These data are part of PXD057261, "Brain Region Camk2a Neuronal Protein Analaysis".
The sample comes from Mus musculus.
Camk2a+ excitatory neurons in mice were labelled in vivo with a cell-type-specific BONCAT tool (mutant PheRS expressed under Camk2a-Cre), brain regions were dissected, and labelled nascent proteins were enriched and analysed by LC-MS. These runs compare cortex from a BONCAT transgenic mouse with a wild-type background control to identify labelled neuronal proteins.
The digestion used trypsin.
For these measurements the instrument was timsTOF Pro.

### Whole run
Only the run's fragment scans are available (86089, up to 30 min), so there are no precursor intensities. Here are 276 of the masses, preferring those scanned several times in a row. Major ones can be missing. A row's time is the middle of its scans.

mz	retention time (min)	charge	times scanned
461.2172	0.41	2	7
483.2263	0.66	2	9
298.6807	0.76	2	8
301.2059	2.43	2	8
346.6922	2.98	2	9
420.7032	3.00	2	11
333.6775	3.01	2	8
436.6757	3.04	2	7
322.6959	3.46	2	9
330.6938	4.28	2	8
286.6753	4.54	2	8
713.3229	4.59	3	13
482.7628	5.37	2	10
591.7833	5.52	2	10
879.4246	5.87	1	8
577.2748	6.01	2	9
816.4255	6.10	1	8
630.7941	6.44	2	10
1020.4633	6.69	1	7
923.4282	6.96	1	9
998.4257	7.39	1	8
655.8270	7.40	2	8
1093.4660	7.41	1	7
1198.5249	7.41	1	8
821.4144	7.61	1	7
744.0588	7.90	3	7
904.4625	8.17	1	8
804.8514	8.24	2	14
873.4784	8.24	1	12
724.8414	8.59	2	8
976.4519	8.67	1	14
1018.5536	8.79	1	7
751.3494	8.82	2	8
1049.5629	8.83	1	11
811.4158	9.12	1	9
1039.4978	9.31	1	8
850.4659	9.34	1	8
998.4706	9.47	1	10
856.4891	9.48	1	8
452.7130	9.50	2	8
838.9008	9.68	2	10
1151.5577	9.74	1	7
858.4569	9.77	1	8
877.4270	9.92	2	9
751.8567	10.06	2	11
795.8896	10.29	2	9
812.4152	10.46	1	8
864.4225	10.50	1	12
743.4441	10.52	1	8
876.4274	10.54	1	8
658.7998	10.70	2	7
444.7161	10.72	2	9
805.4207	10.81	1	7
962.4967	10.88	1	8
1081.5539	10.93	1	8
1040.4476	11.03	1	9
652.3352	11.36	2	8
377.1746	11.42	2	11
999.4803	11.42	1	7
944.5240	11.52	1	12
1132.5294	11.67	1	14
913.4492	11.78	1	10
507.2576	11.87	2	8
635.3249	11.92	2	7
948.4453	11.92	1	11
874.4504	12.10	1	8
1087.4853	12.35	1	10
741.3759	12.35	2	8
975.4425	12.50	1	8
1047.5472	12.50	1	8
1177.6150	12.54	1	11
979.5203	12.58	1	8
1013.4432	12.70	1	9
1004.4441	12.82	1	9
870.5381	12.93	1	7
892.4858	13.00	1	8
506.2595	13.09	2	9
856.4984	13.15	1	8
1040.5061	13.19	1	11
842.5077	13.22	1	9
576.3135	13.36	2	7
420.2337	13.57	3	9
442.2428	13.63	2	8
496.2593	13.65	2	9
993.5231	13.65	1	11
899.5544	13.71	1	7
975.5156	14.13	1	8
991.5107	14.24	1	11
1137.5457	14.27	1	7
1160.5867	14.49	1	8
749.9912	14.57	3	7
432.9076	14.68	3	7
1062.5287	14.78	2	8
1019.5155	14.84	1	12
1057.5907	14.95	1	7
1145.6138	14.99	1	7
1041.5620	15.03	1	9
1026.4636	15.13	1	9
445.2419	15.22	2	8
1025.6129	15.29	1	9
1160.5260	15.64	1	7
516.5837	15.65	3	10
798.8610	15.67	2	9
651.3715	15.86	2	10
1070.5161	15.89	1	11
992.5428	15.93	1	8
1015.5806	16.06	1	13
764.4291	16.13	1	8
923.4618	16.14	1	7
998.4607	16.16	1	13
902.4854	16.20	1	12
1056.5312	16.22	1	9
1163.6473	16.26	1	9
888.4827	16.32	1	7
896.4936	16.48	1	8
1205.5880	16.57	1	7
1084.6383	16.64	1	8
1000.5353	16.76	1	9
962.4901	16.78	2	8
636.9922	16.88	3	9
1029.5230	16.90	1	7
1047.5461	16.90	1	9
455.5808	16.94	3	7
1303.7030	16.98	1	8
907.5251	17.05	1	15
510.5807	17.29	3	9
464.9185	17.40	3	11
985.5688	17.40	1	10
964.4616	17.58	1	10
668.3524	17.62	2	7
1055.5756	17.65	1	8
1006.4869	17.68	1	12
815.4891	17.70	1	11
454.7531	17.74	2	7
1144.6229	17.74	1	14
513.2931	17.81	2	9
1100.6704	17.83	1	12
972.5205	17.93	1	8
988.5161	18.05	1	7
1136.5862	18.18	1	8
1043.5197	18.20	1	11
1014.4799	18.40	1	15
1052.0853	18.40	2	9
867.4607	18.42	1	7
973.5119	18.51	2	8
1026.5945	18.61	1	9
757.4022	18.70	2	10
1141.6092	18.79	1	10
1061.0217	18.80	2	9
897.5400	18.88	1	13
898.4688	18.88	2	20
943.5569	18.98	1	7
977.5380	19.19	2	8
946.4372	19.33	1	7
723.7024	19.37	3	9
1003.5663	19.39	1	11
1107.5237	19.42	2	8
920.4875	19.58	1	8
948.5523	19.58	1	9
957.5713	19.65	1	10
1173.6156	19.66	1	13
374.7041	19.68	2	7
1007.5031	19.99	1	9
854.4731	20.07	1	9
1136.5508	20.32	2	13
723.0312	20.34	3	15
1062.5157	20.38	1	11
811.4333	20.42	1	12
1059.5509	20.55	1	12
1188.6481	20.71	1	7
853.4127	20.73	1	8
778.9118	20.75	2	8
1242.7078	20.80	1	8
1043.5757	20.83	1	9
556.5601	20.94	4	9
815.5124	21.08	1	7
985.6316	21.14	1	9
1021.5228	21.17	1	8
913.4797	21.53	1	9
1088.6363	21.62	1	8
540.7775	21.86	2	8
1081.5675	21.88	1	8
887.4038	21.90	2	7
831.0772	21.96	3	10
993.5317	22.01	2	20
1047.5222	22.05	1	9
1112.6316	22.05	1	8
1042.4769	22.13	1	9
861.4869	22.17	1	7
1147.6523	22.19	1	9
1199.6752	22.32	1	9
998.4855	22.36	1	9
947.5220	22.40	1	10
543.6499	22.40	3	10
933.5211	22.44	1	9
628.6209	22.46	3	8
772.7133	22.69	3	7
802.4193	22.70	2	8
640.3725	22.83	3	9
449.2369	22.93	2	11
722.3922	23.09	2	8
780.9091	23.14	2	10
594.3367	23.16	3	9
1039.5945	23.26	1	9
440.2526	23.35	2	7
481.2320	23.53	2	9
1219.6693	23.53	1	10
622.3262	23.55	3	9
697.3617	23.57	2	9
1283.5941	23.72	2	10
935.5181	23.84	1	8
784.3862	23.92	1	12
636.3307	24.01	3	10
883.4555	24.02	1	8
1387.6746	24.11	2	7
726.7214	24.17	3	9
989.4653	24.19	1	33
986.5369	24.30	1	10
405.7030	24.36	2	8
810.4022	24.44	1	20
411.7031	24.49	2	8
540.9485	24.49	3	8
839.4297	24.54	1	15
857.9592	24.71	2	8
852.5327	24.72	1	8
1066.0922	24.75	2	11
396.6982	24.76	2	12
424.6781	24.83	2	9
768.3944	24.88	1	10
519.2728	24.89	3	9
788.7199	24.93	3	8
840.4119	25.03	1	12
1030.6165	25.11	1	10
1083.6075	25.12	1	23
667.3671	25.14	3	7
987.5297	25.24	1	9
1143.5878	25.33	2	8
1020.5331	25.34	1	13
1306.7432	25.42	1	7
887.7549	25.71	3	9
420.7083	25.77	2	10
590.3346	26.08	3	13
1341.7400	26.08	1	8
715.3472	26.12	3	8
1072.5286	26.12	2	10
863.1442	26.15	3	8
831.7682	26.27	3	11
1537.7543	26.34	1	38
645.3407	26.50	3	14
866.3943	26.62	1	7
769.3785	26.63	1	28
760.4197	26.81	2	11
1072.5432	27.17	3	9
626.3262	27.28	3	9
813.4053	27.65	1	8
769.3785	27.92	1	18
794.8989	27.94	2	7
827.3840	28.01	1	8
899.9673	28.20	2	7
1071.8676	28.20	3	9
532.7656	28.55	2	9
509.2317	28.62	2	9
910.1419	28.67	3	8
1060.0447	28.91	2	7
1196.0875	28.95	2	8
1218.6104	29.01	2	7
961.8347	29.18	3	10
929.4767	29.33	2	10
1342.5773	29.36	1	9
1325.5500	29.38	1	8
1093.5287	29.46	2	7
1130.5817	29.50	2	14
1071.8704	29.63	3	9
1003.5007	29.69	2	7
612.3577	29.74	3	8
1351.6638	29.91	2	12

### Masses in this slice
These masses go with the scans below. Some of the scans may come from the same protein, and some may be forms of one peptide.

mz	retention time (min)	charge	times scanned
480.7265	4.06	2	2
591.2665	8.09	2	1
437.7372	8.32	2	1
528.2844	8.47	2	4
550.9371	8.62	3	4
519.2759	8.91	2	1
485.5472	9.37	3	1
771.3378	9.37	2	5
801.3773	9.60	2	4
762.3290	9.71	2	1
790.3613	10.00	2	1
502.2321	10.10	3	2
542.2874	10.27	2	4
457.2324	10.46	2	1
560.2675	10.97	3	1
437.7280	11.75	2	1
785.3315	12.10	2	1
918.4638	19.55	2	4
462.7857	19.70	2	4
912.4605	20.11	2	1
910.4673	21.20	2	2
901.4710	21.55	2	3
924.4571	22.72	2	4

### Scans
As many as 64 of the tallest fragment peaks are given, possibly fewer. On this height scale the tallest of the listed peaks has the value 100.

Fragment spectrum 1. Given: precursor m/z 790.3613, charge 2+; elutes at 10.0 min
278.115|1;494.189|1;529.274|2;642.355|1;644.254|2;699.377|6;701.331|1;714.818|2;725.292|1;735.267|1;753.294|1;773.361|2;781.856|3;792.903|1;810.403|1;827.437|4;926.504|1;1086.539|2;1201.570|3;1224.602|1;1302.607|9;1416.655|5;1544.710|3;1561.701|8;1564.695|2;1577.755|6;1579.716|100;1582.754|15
Proposed sequence: YNTDC[+57.0215]VQGLTH[+57.0215]SK
Match probability: 70%
From: Sodium/potassium-transporting ATPase subunit alpha-3 (Atp1a3, Q6PIC6), if the peptide is right
What each peak is: 529.274 y4+ | 642.355 y5+ | 699.377 y6+ | 827.437 y7+ | 926.504 y8+ | 1086.539 y9+ | 1201.570 y10+ | 1302.607 y11+ | 1416.655 y12+ | 278.115 b2+ | 494.189 b4+ | 753.294 b6+ | 810.403 y7-NH3+ | 735.267 b6-H2O+ | 725.292 a6+ | 781.856 precursor-NH3++ | 1579.716 precursor+

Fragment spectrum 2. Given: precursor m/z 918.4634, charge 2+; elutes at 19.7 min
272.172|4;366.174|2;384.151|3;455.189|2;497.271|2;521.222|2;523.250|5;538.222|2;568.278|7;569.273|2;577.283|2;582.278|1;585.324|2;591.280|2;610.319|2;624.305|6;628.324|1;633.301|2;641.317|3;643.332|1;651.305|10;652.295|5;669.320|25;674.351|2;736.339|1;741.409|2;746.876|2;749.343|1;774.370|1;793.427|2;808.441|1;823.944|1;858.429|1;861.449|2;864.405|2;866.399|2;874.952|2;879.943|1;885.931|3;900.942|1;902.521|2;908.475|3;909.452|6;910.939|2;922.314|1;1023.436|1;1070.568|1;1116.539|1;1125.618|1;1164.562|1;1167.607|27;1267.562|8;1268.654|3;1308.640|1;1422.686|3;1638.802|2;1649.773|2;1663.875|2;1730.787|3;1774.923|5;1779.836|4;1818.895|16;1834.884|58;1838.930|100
Proposed sequence: DGPNALTPPPTTPEW[+15.9949]VK
Match probability: 30%
Competing matches: DGPNALTPPPTTP[+15.9949]EWVK (prob. 5%)
Positional isomers that this scan does not fully resolve.
From: Sodium/potassium-transporting ATPase subunit alpha-3 (Atp1a3, Q6PIC6) (or a close relative), if the peptide is right
What each peak is for the leading candidate: 674.351 y5+ | 1167.607 y10+ | 1268.654 y11+ | 1663.875 y15+ | 384.151 b4+ | 455.189 b5+ | 568.278 b6+ | 669.320 b7+ | 858.429 y7-H2O+ | 651.305 b7-H2O+ | 652.295 b7-NH3+ | 749.343 b8-NH3+ | 909.452 precursor-H2O++ | 497.271 internal PNALT

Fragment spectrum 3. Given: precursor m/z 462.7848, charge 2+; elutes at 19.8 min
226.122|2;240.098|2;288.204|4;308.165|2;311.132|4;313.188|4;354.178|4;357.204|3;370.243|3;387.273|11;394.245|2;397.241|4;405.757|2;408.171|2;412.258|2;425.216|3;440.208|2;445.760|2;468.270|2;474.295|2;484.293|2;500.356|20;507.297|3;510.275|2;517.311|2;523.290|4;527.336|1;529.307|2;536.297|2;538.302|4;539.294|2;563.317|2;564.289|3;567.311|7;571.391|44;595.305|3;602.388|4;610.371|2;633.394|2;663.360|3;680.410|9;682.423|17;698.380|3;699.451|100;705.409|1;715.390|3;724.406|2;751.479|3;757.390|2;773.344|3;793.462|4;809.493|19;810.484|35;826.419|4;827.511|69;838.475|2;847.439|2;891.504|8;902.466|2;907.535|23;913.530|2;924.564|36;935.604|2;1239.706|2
Proposed sequence: PQQALVIR
Match probability: 99%
From: Sodium/potassium-transporting ATPase subunit alpha-3 (Atp1a3, Q6PIC6) (or a close relative)
What each peak is: 288.204 y2+ | 387.273 y3+ | 500.356 y4+ | 571.391 y5+ | 699.451 y6+ | 827.511 y7+ | 226.122 b2+ | 354.178 b3+ | 425.216 b4+ | 538.302 b5+ | 370.243 y3-NH3+ | 682.423 y6-NH3+ | 810.484 y7-NH3+ | 924.564 precursor+ | 313.188 internal QAL | 412.258 internal QALV

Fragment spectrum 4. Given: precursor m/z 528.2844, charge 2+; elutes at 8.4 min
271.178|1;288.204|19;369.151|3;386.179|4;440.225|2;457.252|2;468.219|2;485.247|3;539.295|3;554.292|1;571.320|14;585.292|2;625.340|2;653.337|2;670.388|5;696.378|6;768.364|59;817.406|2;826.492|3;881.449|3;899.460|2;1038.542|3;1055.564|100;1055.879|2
Proposed sequence: GGDRVPADLR
Match probability: 80%
Competing matches: GGDRVPADIR (prob. 15%)
Mass alone cannot separate the I and L versions.
From: Sodium/potassium-transporting ATPase subunit alpha-3 (Atp1a3, Q6PIC6) (or a close relative)
What each peak is for the leading candidate: 288.204 y2+ | 571.320 y5+ | 670.388 y6+ | 826.492 y7+ | 386.179 b4+ | 485.247 b5+ | 653.337 b7+ | 768.364 b8+ | 881.449 b9+ | 271.178 y2-NH3+ | 554.292 y5-NH3+ | 369.151 b4-NH3+ | 468.219 b5-NH3+ | 457.252 a5+ | 625.340 a7+ | 1055.564 precursor+

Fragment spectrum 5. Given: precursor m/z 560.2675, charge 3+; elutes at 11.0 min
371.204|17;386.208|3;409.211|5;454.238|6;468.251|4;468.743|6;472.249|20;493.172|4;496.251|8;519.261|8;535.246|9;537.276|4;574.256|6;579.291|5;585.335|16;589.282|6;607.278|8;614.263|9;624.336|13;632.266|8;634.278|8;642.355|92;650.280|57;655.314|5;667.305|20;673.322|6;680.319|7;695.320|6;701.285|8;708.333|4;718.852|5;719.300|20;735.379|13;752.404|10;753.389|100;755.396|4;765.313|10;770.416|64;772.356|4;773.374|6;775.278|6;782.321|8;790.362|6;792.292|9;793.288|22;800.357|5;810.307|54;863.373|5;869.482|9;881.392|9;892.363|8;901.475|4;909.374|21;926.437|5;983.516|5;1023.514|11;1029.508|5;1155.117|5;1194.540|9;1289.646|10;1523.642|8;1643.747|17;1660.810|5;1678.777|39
Proposed sequence: [+27.9949]-KYNTDC[+57.0215]VQGLTHSK
Match probability: 85%
From: Sodium/potassium-transporting ATPase subunit alpha-3 (Atp1a3, Q6PIC6)
What each peak is: 371.204 y3+ | 472.249 y4+ | 585.335 y5+ | 642.355 y6+ | 770.416 y7+ | 869.482 y8+ | 1029.508 y9+ | 680.319 y12++ | 535.246 b4+ | 650.280 b5+ | 810.307 b6+ | 909.374 b7+ | 454.238 y4-H2O+ | 624.336 y6-H2O+ | 752.404 y7-H2O+ | 753.389 y7-NH3+ | 632.266 b5-H2O+ | 792.292 b6-H2O+ | 793.288 b6-NH3+ | 1678.777 precursor+

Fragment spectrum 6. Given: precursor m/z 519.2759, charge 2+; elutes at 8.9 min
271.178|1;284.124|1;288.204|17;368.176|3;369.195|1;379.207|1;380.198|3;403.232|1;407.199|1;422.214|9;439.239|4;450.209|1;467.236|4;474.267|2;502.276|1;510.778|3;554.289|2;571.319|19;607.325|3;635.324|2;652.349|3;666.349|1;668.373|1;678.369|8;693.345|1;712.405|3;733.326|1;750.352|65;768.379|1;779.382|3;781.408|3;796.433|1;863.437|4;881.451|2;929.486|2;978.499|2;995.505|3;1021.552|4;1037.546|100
Proposed sequence: GGD[-18.0106]RVPADLR
Match probability: 45%
Competing matches: GGD[-18.0106]RVPADIR (prob. 45%)
Mass alone cannot separate the I and L versions.
From: Sodium/potassium-transporting ATPase subunit alpha-3 (Atp1a3, Q6PIC6) (or a close relative)
What each peak is for the leading candidate: 288.204 y2+ | 403.232 y3+ | 474.267 y4+ | 571.319 y5+ | 467.236 b5+ | 635.324 b7+ | 750.352 b8+ | 863.437 b9+ | 271.178 y2-NH3+ | 554.289 y5-NH3+ | 450.209 b5-NH3+ | 733.326 b8-NH3+ | 439.239 a5+ | 1037.546 precursor+ | 284.124 internal PAD

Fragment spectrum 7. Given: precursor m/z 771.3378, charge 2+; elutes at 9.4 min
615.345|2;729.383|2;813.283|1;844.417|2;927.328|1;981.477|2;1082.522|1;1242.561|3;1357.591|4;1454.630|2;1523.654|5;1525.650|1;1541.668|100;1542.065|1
Proposed sequence: SPDC[+57.0215]THDNPLETR
Match probability: 99%
From: Sodium/potassium-transporting ATPase subunit alpha-3 (Atp1a3, Q6PIC6)
What each peak is: 615.345 y5+ | 729.383 y6+ | 844.417 y7+ | 981.477 y8+ | 1082.522 y9+ | 1242.561 y10+ | 1357.591 y11+ | 1454.630 y12+ | 813.283 b7+ | 927.328 b8+ | 1541.668 precursor+

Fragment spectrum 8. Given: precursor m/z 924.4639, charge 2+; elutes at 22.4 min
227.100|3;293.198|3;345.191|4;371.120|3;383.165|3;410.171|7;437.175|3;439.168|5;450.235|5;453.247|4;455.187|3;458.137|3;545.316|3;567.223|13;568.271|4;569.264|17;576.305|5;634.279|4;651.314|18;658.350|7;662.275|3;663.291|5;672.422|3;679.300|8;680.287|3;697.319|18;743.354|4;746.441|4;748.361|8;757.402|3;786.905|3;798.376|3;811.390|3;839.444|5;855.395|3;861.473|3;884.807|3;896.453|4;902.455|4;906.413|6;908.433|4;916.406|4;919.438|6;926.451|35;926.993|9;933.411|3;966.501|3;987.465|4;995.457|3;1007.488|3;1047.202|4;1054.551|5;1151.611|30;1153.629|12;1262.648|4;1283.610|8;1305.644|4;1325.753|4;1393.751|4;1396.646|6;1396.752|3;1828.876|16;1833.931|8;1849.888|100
Proposed sequence: DGPNALT[+27.9949]PPPTTPEWVK
Match probability: 40%
From: Sodium/potassium-transporting ATPase subunit alpha-3 (Atp1a3, Q6PIC6) (or a close relative), if the peptide is right
What each peak is: 658.350 y5+ | 1054.551 y9+ | 1151.611 y10+ | 576.305 y10++ | 1393.751 y12+ | 455.187 b5+ | 568.271 b6+ | 697.319 b7+ | 1262.648 y11-H2O+ | 437.175 b5-H2O+ | 679.300 b7-H2O+ | 680.287 b7-NH3+

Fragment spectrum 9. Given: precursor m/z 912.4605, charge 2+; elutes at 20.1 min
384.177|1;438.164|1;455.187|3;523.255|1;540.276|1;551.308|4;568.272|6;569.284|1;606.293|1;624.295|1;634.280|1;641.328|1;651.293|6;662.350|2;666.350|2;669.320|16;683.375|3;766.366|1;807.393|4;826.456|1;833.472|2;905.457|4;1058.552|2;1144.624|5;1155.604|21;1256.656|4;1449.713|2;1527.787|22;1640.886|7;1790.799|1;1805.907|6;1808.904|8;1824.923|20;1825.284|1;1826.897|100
Proposed sequence: DGPNALTPPPTTPEW[+3.9949]VK
Match probability: 35%
From: Sodium/potassium-transporting ATPase subunit alpha-3 (Atp1a3, Q6PIC6) (or a close relative), if the peptide is right
What each peak is: 662.350 y5+ | 1058.552 y9+ | 1155.604 y10+ | 1256.656 y11+ | 455.187 b5+ | 568.272 b6+ | 669.320 b7+ | 766.366 b8+ | 438.164 b5-NH3+ | 540.276 a6+ | 641.328 a7+

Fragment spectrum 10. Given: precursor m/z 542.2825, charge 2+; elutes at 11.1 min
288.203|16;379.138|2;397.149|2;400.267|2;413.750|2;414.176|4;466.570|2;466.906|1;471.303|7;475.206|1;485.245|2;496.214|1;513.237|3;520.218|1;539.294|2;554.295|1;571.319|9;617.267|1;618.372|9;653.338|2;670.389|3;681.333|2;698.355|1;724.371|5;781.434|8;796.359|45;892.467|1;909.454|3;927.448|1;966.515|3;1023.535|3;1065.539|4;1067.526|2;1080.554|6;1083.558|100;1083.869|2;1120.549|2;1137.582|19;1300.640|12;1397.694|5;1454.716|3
Proposed sequence: [+27.9949]-GGDRVPADLR
Match probability: 40%
Competing matches: [+27.9949]-GGDRVPADIR (prob. 40%)
Mass alone cannot separate the I and L versions.
From: Sodium/potassium-transporting ATPase subunit alpha-3 (Atp1a3, Q6PIC6) (or a close relative), if the peptide is right
What each peak is for the leading candidate: 288.203 y2+ | 571.319 y5+ | 670.389 y6+ | 413.750 y7++ | 414.176 b4+ | 513.237 b5+ | 681.333 b7+ | 796.359 b8+ | 909.454 b9+ | 554.295 y5-NH3+ | 397.149 b4-NH3+ | 496.214 b5-NH3+ | 485.245 a5+ | 653.338 a7+ | 1083.558 precursor+

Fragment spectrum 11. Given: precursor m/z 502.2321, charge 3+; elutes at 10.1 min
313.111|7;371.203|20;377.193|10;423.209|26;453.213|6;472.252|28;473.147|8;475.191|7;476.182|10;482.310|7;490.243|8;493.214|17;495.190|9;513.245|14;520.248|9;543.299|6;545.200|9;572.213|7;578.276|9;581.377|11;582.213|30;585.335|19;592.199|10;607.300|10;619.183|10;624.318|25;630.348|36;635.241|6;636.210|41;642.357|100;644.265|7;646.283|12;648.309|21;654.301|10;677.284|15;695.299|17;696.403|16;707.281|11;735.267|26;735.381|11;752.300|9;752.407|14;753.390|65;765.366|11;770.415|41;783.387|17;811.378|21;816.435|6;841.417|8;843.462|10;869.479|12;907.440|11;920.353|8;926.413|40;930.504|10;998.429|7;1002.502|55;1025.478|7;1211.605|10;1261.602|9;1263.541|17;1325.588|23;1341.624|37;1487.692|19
Proposed sequence: YNTD[-18.0106]C[+57.0215]VQGLTHSK
Match probability: 45%
Competing matches: YNT[-18.0106]DC[+57.0215]VQGLTHSK (prob. 40%)
Positional isomers that this scan does not fully resolve.
From: Sodium/potassium-transporting ATPase subunit alpha-3 (Atp1a3, Q6PIC6)
What each peak is for the leading candidate: 371.203 y3+ | 472.252 y4+ | 585.335 y5+ | 642.357 y6+ | 770.415 y7+ | 869.479 y8+ | 1341.624 y12+ | 476.182 b4+ | 636.210 b5+ | 735.267 b6+ | 920.353 b8+ | 752.407 y7-H2O+ | 753.390 y7-NH3+ | 377.193 y7-NH3++ | 619.183 b5-NH3+ | 707.281 a6+ | 473.147 internal NTD[-18.0106]C[+57.0215]

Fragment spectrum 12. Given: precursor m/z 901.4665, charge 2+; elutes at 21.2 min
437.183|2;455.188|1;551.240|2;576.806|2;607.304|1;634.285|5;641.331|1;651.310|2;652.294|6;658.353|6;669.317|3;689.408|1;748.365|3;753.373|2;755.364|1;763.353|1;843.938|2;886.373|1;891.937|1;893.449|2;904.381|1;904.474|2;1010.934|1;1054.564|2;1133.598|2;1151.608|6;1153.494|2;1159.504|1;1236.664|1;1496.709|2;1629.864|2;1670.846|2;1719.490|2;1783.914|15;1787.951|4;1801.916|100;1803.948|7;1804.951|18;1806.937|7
Proposed sequence: DGPNALT[-18.0106]PPPTTPEWVK
Match probability: 35%
From: Sodium/potassium-transporting ATPase subunit alpha-3 (Atp1a3, Q6PIC6) (or a close relative), if the peptide is right
What each peak is: 658.353 y5+ | 1054.564 y9+ | 1151.608 y10+ | 1629.864 y15+ | 843.938 y16++ | 455.188 b5+ | 651.310 b7+ | 748.365 b8+ | 641.331 y5-NH3+ | 1133.598 y10-H2O+ | 437.183 b5-H2O+ | 551.240 b6-NH3+ | 634.285 b7-NH3+ | 1801.916 precursor+

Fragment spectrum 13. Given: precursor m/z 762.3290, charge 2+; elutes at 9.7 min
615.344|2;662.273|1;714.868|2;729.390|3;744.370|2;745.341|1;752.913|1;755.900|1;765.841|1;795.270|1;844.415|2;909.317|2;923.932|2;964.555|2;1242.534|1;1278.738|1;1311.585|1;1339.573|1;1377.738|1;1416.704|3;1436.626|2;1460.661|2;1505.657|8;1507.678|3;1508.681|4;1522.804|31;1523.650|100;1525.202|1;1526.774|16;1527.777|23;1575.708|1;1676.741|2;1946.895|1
Proposed sequence: SPD[-18.0106]C[+57.0215]THDNPLETR
Match probability: 30%
Competing matches: SPDC[+57.0215]T[-18.0106]HDNPLETR (prob. 5%)
Positional isomers that this scan does not fully resolve.
From: Sodium/potassium-transporting ATPase subunit alpha-3 (Atp1a3, Q6PIC6), if the peptide is right
What each peak is for the leading candidate: 615.344 y5+ | 729.390 y6+ | 844.415 y7+ | 1242.534 y10+ | 1339.573 y11+ | 1436.626 y12+ | 795.270 b7+ | 909.317 b8+ | 1523.650 precursor+

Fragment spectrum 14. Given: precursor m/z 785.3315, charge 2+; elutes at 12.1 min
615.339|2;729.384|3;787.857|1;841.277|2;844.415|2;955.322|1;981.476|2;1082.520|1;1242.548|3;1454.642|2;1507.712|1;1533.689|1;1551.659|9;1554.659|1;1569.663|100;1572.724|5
Proposed sequence: [+27.9949]-SPDC[+57.0215]THDNPLETR
Match probability: 35%
From: Sodium/potassium-transporting ATPase subunit alpha-3 (Atp1a3, Q6PIC6), if the peptide is right
What each peak is: 615.339 y5+ | 729.384 y6+ | 844.415 y7+ | 981.476 y8+ | 1082.520 y9+ | 1242.548 y10+ | 1454.642 y12+ | 841.277 b7+ | 955.322 b8+ | 1569.663 precursor+

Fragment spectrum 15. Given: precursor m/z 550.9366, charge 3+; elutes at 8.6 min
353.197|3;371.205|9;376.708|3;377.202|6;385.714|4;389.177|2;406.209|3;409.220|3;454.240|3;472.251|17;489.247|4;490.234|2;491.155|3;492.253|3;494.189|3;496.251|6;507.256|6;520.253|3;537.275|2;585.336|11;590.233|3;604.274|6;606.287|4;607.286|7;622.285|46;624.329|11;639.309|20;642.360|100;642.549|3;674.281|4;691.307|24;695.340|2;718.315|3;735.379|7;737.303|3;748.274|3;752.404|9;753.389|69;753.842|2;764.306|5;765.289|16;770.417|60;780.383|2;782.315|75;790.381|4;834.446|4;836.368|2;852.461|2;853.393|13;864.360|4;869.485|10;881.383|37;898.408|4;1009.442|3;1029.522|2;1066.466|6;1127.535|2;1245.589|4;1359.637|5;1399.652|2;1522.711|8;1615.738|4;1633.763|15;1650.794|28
Against scan 5, this peptide measures about 27.99 Da lighter. Shared peaks include scan 5's y3+, y4+, y5+, y6+, y7+, y8+ and y9+. Shifted by that mass: that scan's b4+ to 507.256, b5+ to 622.285, b6+ to 782.315, b7+ to 881.383.
Proposed sequence: KYNTDC[+57.0215]VQGLTHSK
Match probability: 99%
From: Sodium/potassium-transporting ATPase subunit alpha-3 (Atp1a3, Q6PIC6)
What each peak is: 371.205 y3+ | 472.251 y4+ | 585.336 y5+ | 642.360 y6+ | 770.417 y7+ | 385.714 y7++ | 869.485 y8+ | 1029.522 y9+ | 1245.589 y11+ | 1359.637 y12+ | 1522.711 y13+ | 406.209 b3+ | 507.256 b4+ | 622.285 b5+ | 782.315 b6+ | 881.383 b7+ | 1009.442 b8+ | 1066.466 b9+ | 353.197 y3-H2O+ | 454.240 y4-H2O+ | 752.404 y7-H2O+ | 753.389 y7-NH3+ | 376.708 y7-H2O++ | 377.202 y7-NH3++ | 852.461 y8-NH3+ | 489.247 b4-H2O+ | 490.234 b4-NH3+ | 604.274 b5-H2O+ | 764.306 b6-H2O+ | 765.289 b6-NH3+ | 864.360 b7-NH3+ | 1399.652 b12-H2O+ | 853.393 a7+ | 1650.794 precursor+ | 409.220 internal GLTH | 491.155 internal NTDC[+57.0215] | 494.189 internal YNTD

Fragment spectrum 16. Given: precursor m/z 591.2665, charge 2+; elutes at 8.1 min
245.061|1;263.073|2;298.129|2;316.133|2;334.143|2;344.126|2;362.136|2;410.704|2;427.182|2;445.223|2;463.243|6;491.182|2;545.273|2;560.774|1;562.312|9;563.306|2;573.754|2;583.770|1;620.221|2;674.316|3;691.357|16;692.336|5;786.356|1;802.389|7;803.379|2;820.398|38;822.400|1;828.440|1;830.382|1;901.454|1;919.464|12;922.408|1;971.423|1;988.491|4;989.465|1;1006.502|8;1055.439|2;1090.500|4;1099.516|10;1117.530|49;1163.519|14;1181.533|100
Proposed sequence: [+27.9949]-M[+15.9949]SVEEVC[+57.0215]RK
Match probability: 90%
From: Sodium/potassium-transporting ATPase subunit alpha-3 (Atp1a3, Q6PIC6)
What each peak is: 463.243 y3+ | 562.312 y4+ | 691.357 y5+ | 820.398 y6+ | 410.704 y6++ | 919.464 y7+ | 1006.502 y8+ | 263.073 b2+ | 362.136 b3+ | 491.182 b4+ | 620.221 b5+ | 674.316 y5-NH3+ | 802.389 y6-H2O+ | 803.379 y6-NH3+ | 901.454 y7-H2O+ | 988.491 y8-H2O+ | 989.465 y8-NH3+ | 245.061 b2-H2O+ | 344.126 b3-H2O+ | 427.182 b4-CH4SO+ | 971.423 b8-CH4SO+ | 334.143 a3+ | 1181.533 precursor+

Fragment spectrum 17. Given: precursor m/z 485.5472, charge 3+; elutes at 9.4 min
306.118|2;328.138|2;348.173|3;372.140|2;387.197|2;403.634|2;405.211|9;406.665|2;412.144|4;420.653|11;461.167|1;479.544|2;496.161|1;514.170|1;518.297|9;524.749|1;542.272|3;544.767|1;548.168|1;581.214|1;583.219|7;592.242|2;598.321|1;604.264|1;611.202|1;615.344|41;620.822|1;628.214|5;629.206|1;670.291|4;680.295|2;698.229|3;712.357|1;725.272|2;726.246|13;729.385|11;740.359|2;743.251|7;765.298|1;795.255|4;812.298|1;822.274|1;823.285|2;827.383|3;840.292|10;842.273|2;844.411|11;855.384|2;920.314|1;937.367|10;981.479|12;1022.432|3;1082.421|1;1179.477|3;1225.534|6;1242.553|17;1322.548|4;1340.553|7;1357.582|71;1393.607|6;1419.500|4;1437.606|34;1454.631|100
Compared with scan 7, the neutral mass is about 87.04 Da lighter. Shared peaks include that scan's y5+, y6+, y7+, y8+, y10+ and y11+. Moved by the same mass: that scan's b7+ to 726.246 (b6+ here), b8+ to 840.292 (b7+ here).
Proposed sequence: PDC[+57.0215]THDNPLETR
Match probability: 99%
From: Sodium/potassium-transporting ATPase subunit alpha-3 (Atp1a3, Q6PIC6)
What each peak is: 405.211 y3+ | 518.297 y4+ | 615.344 y5+ | 729.385 y6+ | 844.411 y7+ | 981.479 y8+ | 1242.553 y10+ | 1357.582 y11+ | 306.118 b5++ | 726.246 b6+ | 840.292 b7+ | 420.653 b7++ | 1179.477 b10+ | 387.197 y3-H2O+ | 598.321 y5-NH3+ | 712.357 y6-NH3+ | 827.383 y7-NH3+ | 1225.534 y10-NH3+ | 1340.553 y11-NH3+ | 670.291 y11-H2O++ | 822.274 b7-H2O+ | 412.144 b7-NH3++ | 920.314 b8-NH3+ | 812.298 a7+ | 479.544 precursor-H2O+++ | 1454.631 precursor+ | 514.170 internal DC[+57.0215]TH

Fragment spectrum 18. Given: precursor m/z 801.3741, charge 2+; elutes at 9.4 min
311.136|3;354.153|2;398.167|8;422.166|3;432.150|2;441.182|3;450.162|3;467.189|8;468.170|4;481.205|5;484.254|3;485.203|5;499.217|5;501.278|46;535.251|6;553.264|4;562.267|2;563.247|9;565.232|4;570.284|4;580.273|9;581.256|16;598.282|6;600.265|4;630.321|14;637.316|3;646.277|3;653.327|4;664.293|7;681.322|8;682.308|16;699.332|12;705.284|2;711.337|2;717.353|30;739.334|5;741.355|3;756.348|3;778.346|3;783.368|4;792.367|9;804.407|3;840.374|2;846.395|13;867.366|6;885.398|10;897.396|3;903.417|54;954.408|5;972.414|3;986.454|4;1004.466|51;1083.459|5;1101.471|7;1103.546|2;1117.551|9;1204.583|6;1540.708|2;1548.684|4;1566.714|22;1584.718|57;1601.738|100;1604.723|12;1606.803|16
Proposed sequence: VD[-18.0106]NSSLTGESEPQTR
Match probability: 70%
Competing matches: VDNS[-18.0106]SLTGESEPQTR (prob. 20%)
Positional isomers that this scan does not fully resolve.
From: Sodium/potassium-transporting ATPase subunit alpha-3 (Atp1a3, Q6PIC6) (or a close relative)
What each peak is for the leading candidate: 501.278 y4+ | 630.321 y5+ | 717.353 y6+ | 846.395 y7+ | 903.417 y8+ | 1004.466 y9+ | 1117.551 y10+ | 1204.583 y11+ | 311.136 b3+ | 398.167 b4+ | 485.203 b5+ | 598.282 b6+ | 699.332 b7+ | 756.348 b8+ | 885.398 b9+ | 1101.471 b11+ | 484.254 y4-NH3+ | 986.454 y9-H2O+ | 467.189 b5-H2O+ | 468.170 b5-NH3+ | 580.273 b6-H2O+ | 581.256 b6-NH3+ | 681.322 b7-H2O+ | 682.308 b7-NH3+ | 954.408 b10-H2O+ | 1083.459 b11-H2O+ | 792.367 precursor-H2O++ | 1601.738 precursor+

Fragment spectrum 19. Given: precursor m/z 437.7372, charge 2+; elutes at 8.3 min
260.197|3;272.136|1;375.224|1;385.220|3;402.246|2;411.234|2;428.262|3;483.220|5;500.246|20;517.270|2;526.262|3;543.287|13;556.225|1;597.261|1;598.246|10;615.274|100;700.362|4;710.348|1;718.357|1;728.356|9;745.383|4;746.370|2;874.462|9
Proposed sequence: RDLDDLK
Match probability: 99%
From: Sodium/potassium-transporting ATPase subunit alpha-3 (Atp1a3, Q6PIC6)
What each peak is: 260.197 y2+ | 375.224 y3+ | 718.357 y6+ | 272.136 b2+ | 385.220 b3+ | 500.246 b4+ | 615.274 b5+ | 728.356 b6+ | 483.220 b4-NH3+ | 597.261 b5-H2O+ | 598.246 b5-NH3+ | 710.348 b6-H2O+ | 700.362 a6+ | 874.462 precursor+

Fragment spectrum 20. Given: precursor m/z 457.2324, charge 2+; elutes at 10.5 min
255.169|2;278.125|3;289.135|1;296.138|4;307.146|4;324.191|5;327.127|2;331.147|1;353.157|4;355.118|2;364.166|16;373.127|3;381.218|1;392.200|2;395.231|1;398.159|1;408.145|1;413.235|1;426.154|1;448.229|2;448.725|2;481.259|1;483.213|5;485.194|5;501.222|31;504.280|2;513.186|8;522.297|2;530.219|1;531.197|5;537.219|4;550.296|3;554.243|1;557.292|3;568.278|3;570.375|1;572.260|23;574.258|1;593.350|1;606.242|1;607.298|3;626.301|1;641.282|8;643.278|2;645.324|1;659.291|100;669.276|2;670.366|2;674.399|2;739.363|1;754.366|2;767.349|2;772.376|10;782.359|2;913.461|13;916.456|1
Proposed sequence: [+27.9949]-IISAHGC[+57.0215]K
Match probability: 85%
From: Sodium/potassium-transporting ATPase subunit alpha-3 (Atp1a3, Q6PIC6)
What each peak is: 307.146 y2+ | 364.166 y3+ | 501.222 y4+ | 572.260 y5+ | 659.291 y6+ | 772.376 y7+ | 255.169 b2+ | 413.235 b4+ | 550.296 b5+ | 767.349 b7+ | 483.213 y4-H2O+ | 641.282 y6-H2O+ | 754.366 y7-H2O+ | 324.191 b3-H2O+ | 395.231 b4-H2O+ | 448.229 precursor-H2O++ | 353.157 internal SAHG | 355.118 internal HGC[+57.0215] | 426.154 internal AHGC[+57.0215]

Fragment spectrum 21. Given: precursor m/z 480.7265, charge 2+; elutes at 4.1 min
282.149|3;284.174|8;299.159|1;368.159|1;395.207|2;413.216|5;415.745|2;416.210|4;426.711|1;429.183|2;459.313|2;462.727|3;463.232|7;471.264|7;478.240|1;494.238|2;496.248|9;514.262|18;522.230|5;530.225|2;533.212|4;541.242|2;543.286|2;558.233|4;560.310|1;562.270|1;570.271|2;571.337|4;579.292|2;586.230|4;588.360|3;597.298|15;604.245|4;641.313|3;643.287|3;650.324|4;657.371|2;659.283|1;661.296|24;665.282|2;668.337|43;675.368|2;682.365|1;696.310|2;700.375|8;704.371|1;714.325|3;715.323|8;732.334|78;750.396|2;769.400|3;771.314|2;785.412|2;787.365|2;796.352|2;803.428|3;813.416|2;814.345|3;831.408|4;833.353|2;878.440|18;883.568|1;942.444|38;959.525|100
Proposed sequence: EVAM[+15.9949]TEHK
Match probability: 99%
From: Sodium/potassium-transporting ATPase subunit alpha-3 (Atp1a3, Q6PIC6)
What each peak is: 284.174 y2+ | 413.216 y3+ | 514.262 y4+ | 661.296 y5+ | 732.334 y6+ | 831.408 y7+ | 416.210 y7++ | 814.345 b7+ | 395.207 y3-H2O+ | 496.248 y4-H2O+ | 597.298 y5-CH4SO+ | 643.287 y5-H2O+ | 668.337 y6-CH4SO+ | 714.325 y6-H2O+ | 715.323 y6-NH3+ | 282.149 b3-H2O+ | 429.183 b4-H2O+ | 530.225 b5-H2O+ | 659.283 b6-H2O+ | 368.159 internal TEH

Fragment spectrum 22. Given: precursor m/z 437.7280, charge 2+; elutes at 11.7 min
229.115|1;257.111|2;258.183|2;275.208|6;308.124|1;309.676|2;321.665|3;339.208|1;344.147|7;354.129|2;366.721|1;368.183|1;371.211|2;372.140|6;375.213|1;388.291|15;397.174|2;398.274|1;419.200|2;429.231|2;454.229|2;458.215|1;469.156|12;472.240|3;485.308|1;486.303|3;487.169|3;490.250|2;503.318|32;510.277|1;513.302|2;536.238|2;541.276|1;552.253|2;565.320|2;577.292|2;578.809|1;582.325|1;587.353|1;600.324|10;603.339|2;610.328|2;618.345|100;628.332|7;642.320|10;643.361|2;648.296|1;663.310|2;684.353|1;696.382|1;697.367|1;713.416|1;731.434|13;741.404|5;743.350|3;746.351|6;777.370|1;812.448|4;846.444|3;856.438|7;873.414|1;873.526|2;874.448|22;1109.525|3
Proposed sequence: [+27.9949]-DLDDLKK
Match probability: 90%
From: Sodium/potassium-transporting ATPase subunit alpha-3 (Atp1a3, Q6PIC6) (or a close relative)
What each peak is: 275.208 y2+ | 388.291 y3+ | 503.318 y4+ | 618.345 y5+ | 309.676 y5++ | 731.434 y6+ | 257.111 b2+ | 372.140 b3+ | 487.169 b4+ | 258.183 y2-NH3+ | 485.308 y4-H2O+ | 713.416 y6-H2O+ | 354.129 b3-H2O+ | 469.156 b4-H2O+ | 229.115 a2+ | 344.147 a3+ | 874.448 precursor+ | 472.240 internal DDLK

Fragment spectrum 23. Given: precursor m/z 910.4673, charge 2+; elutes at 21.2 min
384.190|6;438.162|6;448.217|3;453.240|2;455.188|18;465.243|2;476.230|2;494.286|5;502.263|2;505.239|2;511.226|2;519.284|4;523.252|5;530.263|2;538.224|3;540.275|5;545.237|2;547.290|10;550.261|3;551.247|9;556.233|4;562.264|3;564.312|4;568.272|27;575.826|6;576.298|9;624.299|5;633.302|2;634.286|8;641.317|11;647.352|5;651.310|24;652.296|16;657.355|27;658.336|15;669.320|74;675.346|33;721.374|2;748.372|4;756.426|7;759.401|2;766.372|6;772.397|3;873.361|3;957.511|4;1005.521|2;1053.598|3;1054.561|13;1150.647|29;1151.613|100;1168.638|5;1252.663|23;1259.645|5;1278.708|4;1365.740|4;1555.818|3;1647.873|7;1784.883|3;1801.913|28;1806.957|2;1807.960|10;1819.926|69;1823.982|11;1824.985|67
Proposed sequence: DGPNALTPPPTTPEWVK
Match probability: 99%
From: Sodium/potassium-transporting ATPase subunit alpha-3 (Atp1a3, Q6PIC6) (or a close relative)
What each peak is: 759.401 y6+ | 957.511 y8+ | 1054.561 y9+ | 1151.613 y10+ | 576.298 y10++ | 1252.663 y11+ | 1365.740 y12+ | 1647.873 y15+ | 455.188 b5+ | 568.272 b6+ | 669.320 b7+ | 766.372 b8+ | 1259.645 b13+ | 641.317 y5-NH3+ | 438.162 b5-NH3+ | 550.261 b6-H2O+ | 551.247 b6-NH3+ | 651.310 b7-H2O+ | 652.296 b7-NH3+ | 748.372 b8-H2O+ | 540.275 a6+ | 1819.926 precursor+

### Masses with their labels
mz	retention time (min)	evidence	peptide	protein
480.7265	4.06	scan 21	EVAM[+15.9949]TEHK	Atp1a3
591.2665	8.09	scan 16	[+27.9949]-M[+15.9949]SVEEVC[+57.0215]RK	Atp1a3
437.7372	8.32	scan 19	RDLDDLK	Atp1a3
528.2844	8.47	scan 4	GGDRVPADLR (I or L uncertain)	Atp1a3 (or a close relative)
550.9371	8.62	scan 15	KYNTDC[+57.0215]VQGLTHSK	Atp1a3
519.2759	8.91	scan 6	GGD[-18.0106]RVPADLR (I or L uncertain)	Atp1a3 (or a close relative)
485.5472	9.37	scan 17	PDC[+57.0215]THDNPLETR	Atp1a3
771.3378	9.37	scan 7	SPDC[+57.0215]THDNPLETR	Atp1a3
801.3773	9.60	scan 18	VD[-18.0106]NSSLTGESEPQTR (site uncertain)	Atp1a3 (or a close relative)
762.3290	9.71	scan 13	SPD[-18.0106]C[+57.0215]THDNPLETR (only a guess)	Atp1a3, if the peptide is right
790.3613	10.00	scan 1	YNTDC[+57.0215]VQGLTH[+57.0215]SK (uncertain)	Atp1a3, if the peptide is right
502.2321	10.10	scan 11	YNTD[-18.0106]C[+57.0215]VQGLTHSK (site uncertain)	Atp1a3
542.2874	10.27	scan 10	[+27.9949]-GGDRVPADLR (only a guess)	Atp1a3 (or a close relative), if the peptide is right
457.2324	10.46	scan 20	[+27.9949]-IISAHGC[+57.0215]K	Atp1a3
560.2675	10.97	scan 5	[+27.9949]-KYNTDC[+57.0215]VQGLTHSK	Atp1a3
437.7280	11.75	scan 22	[+27.9949]-DLDDLKK	Atp1a3 (or a close relative)
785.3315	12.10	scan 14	[+27.9949]-SPDC[+57.0215]THDNPLETR (only a guess)	Atp1a3, if the peptide is right
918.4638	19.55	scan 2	DGPNALTPPPTTPEW[+15.9949]VK (only a guess)	Atp1a3 (or a close relative), if the peptide is right
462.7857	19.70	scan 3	PQQALVIR	Atp1a3 (or a close relative)
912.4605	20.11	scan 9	DGPNALTPPPTTPEW[+3.9949]VK (only a guess)	Atp1a3 (or a close relative), if the peptide is right
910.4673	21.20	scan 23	DGPNALTPPPTTPEWVK	Atp1a3 (or a close relative)
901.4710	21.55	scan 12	DGPNALT[-18.0106]PPPTTPEWVK (only a guess)	Atp1a3 (or a close relative), if the peptide is right
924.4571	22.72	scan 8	DGPNALT[+27.9949]PPPTTPEWVK (only a guess)	Atp1a3 (or a close relative), if the peptide is right

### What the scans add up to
- Scans 3, 4, 5, 6, 7, 11, 15, 16, 17, 18, 19, 20, 21, 22 and 23: 13 peptides of Sodium/potassium-transporting ATPase subunit alpha-3 (Atp1a3, Q6PIC6). These scans cover residues 20-57, 65-81, 156-163 and 185-230 of its 1013 residues. 5 of the peptides could also come from a close relative. Scans 1, 2, 8, 9, 10, 12, 13 and 14 may belong here too.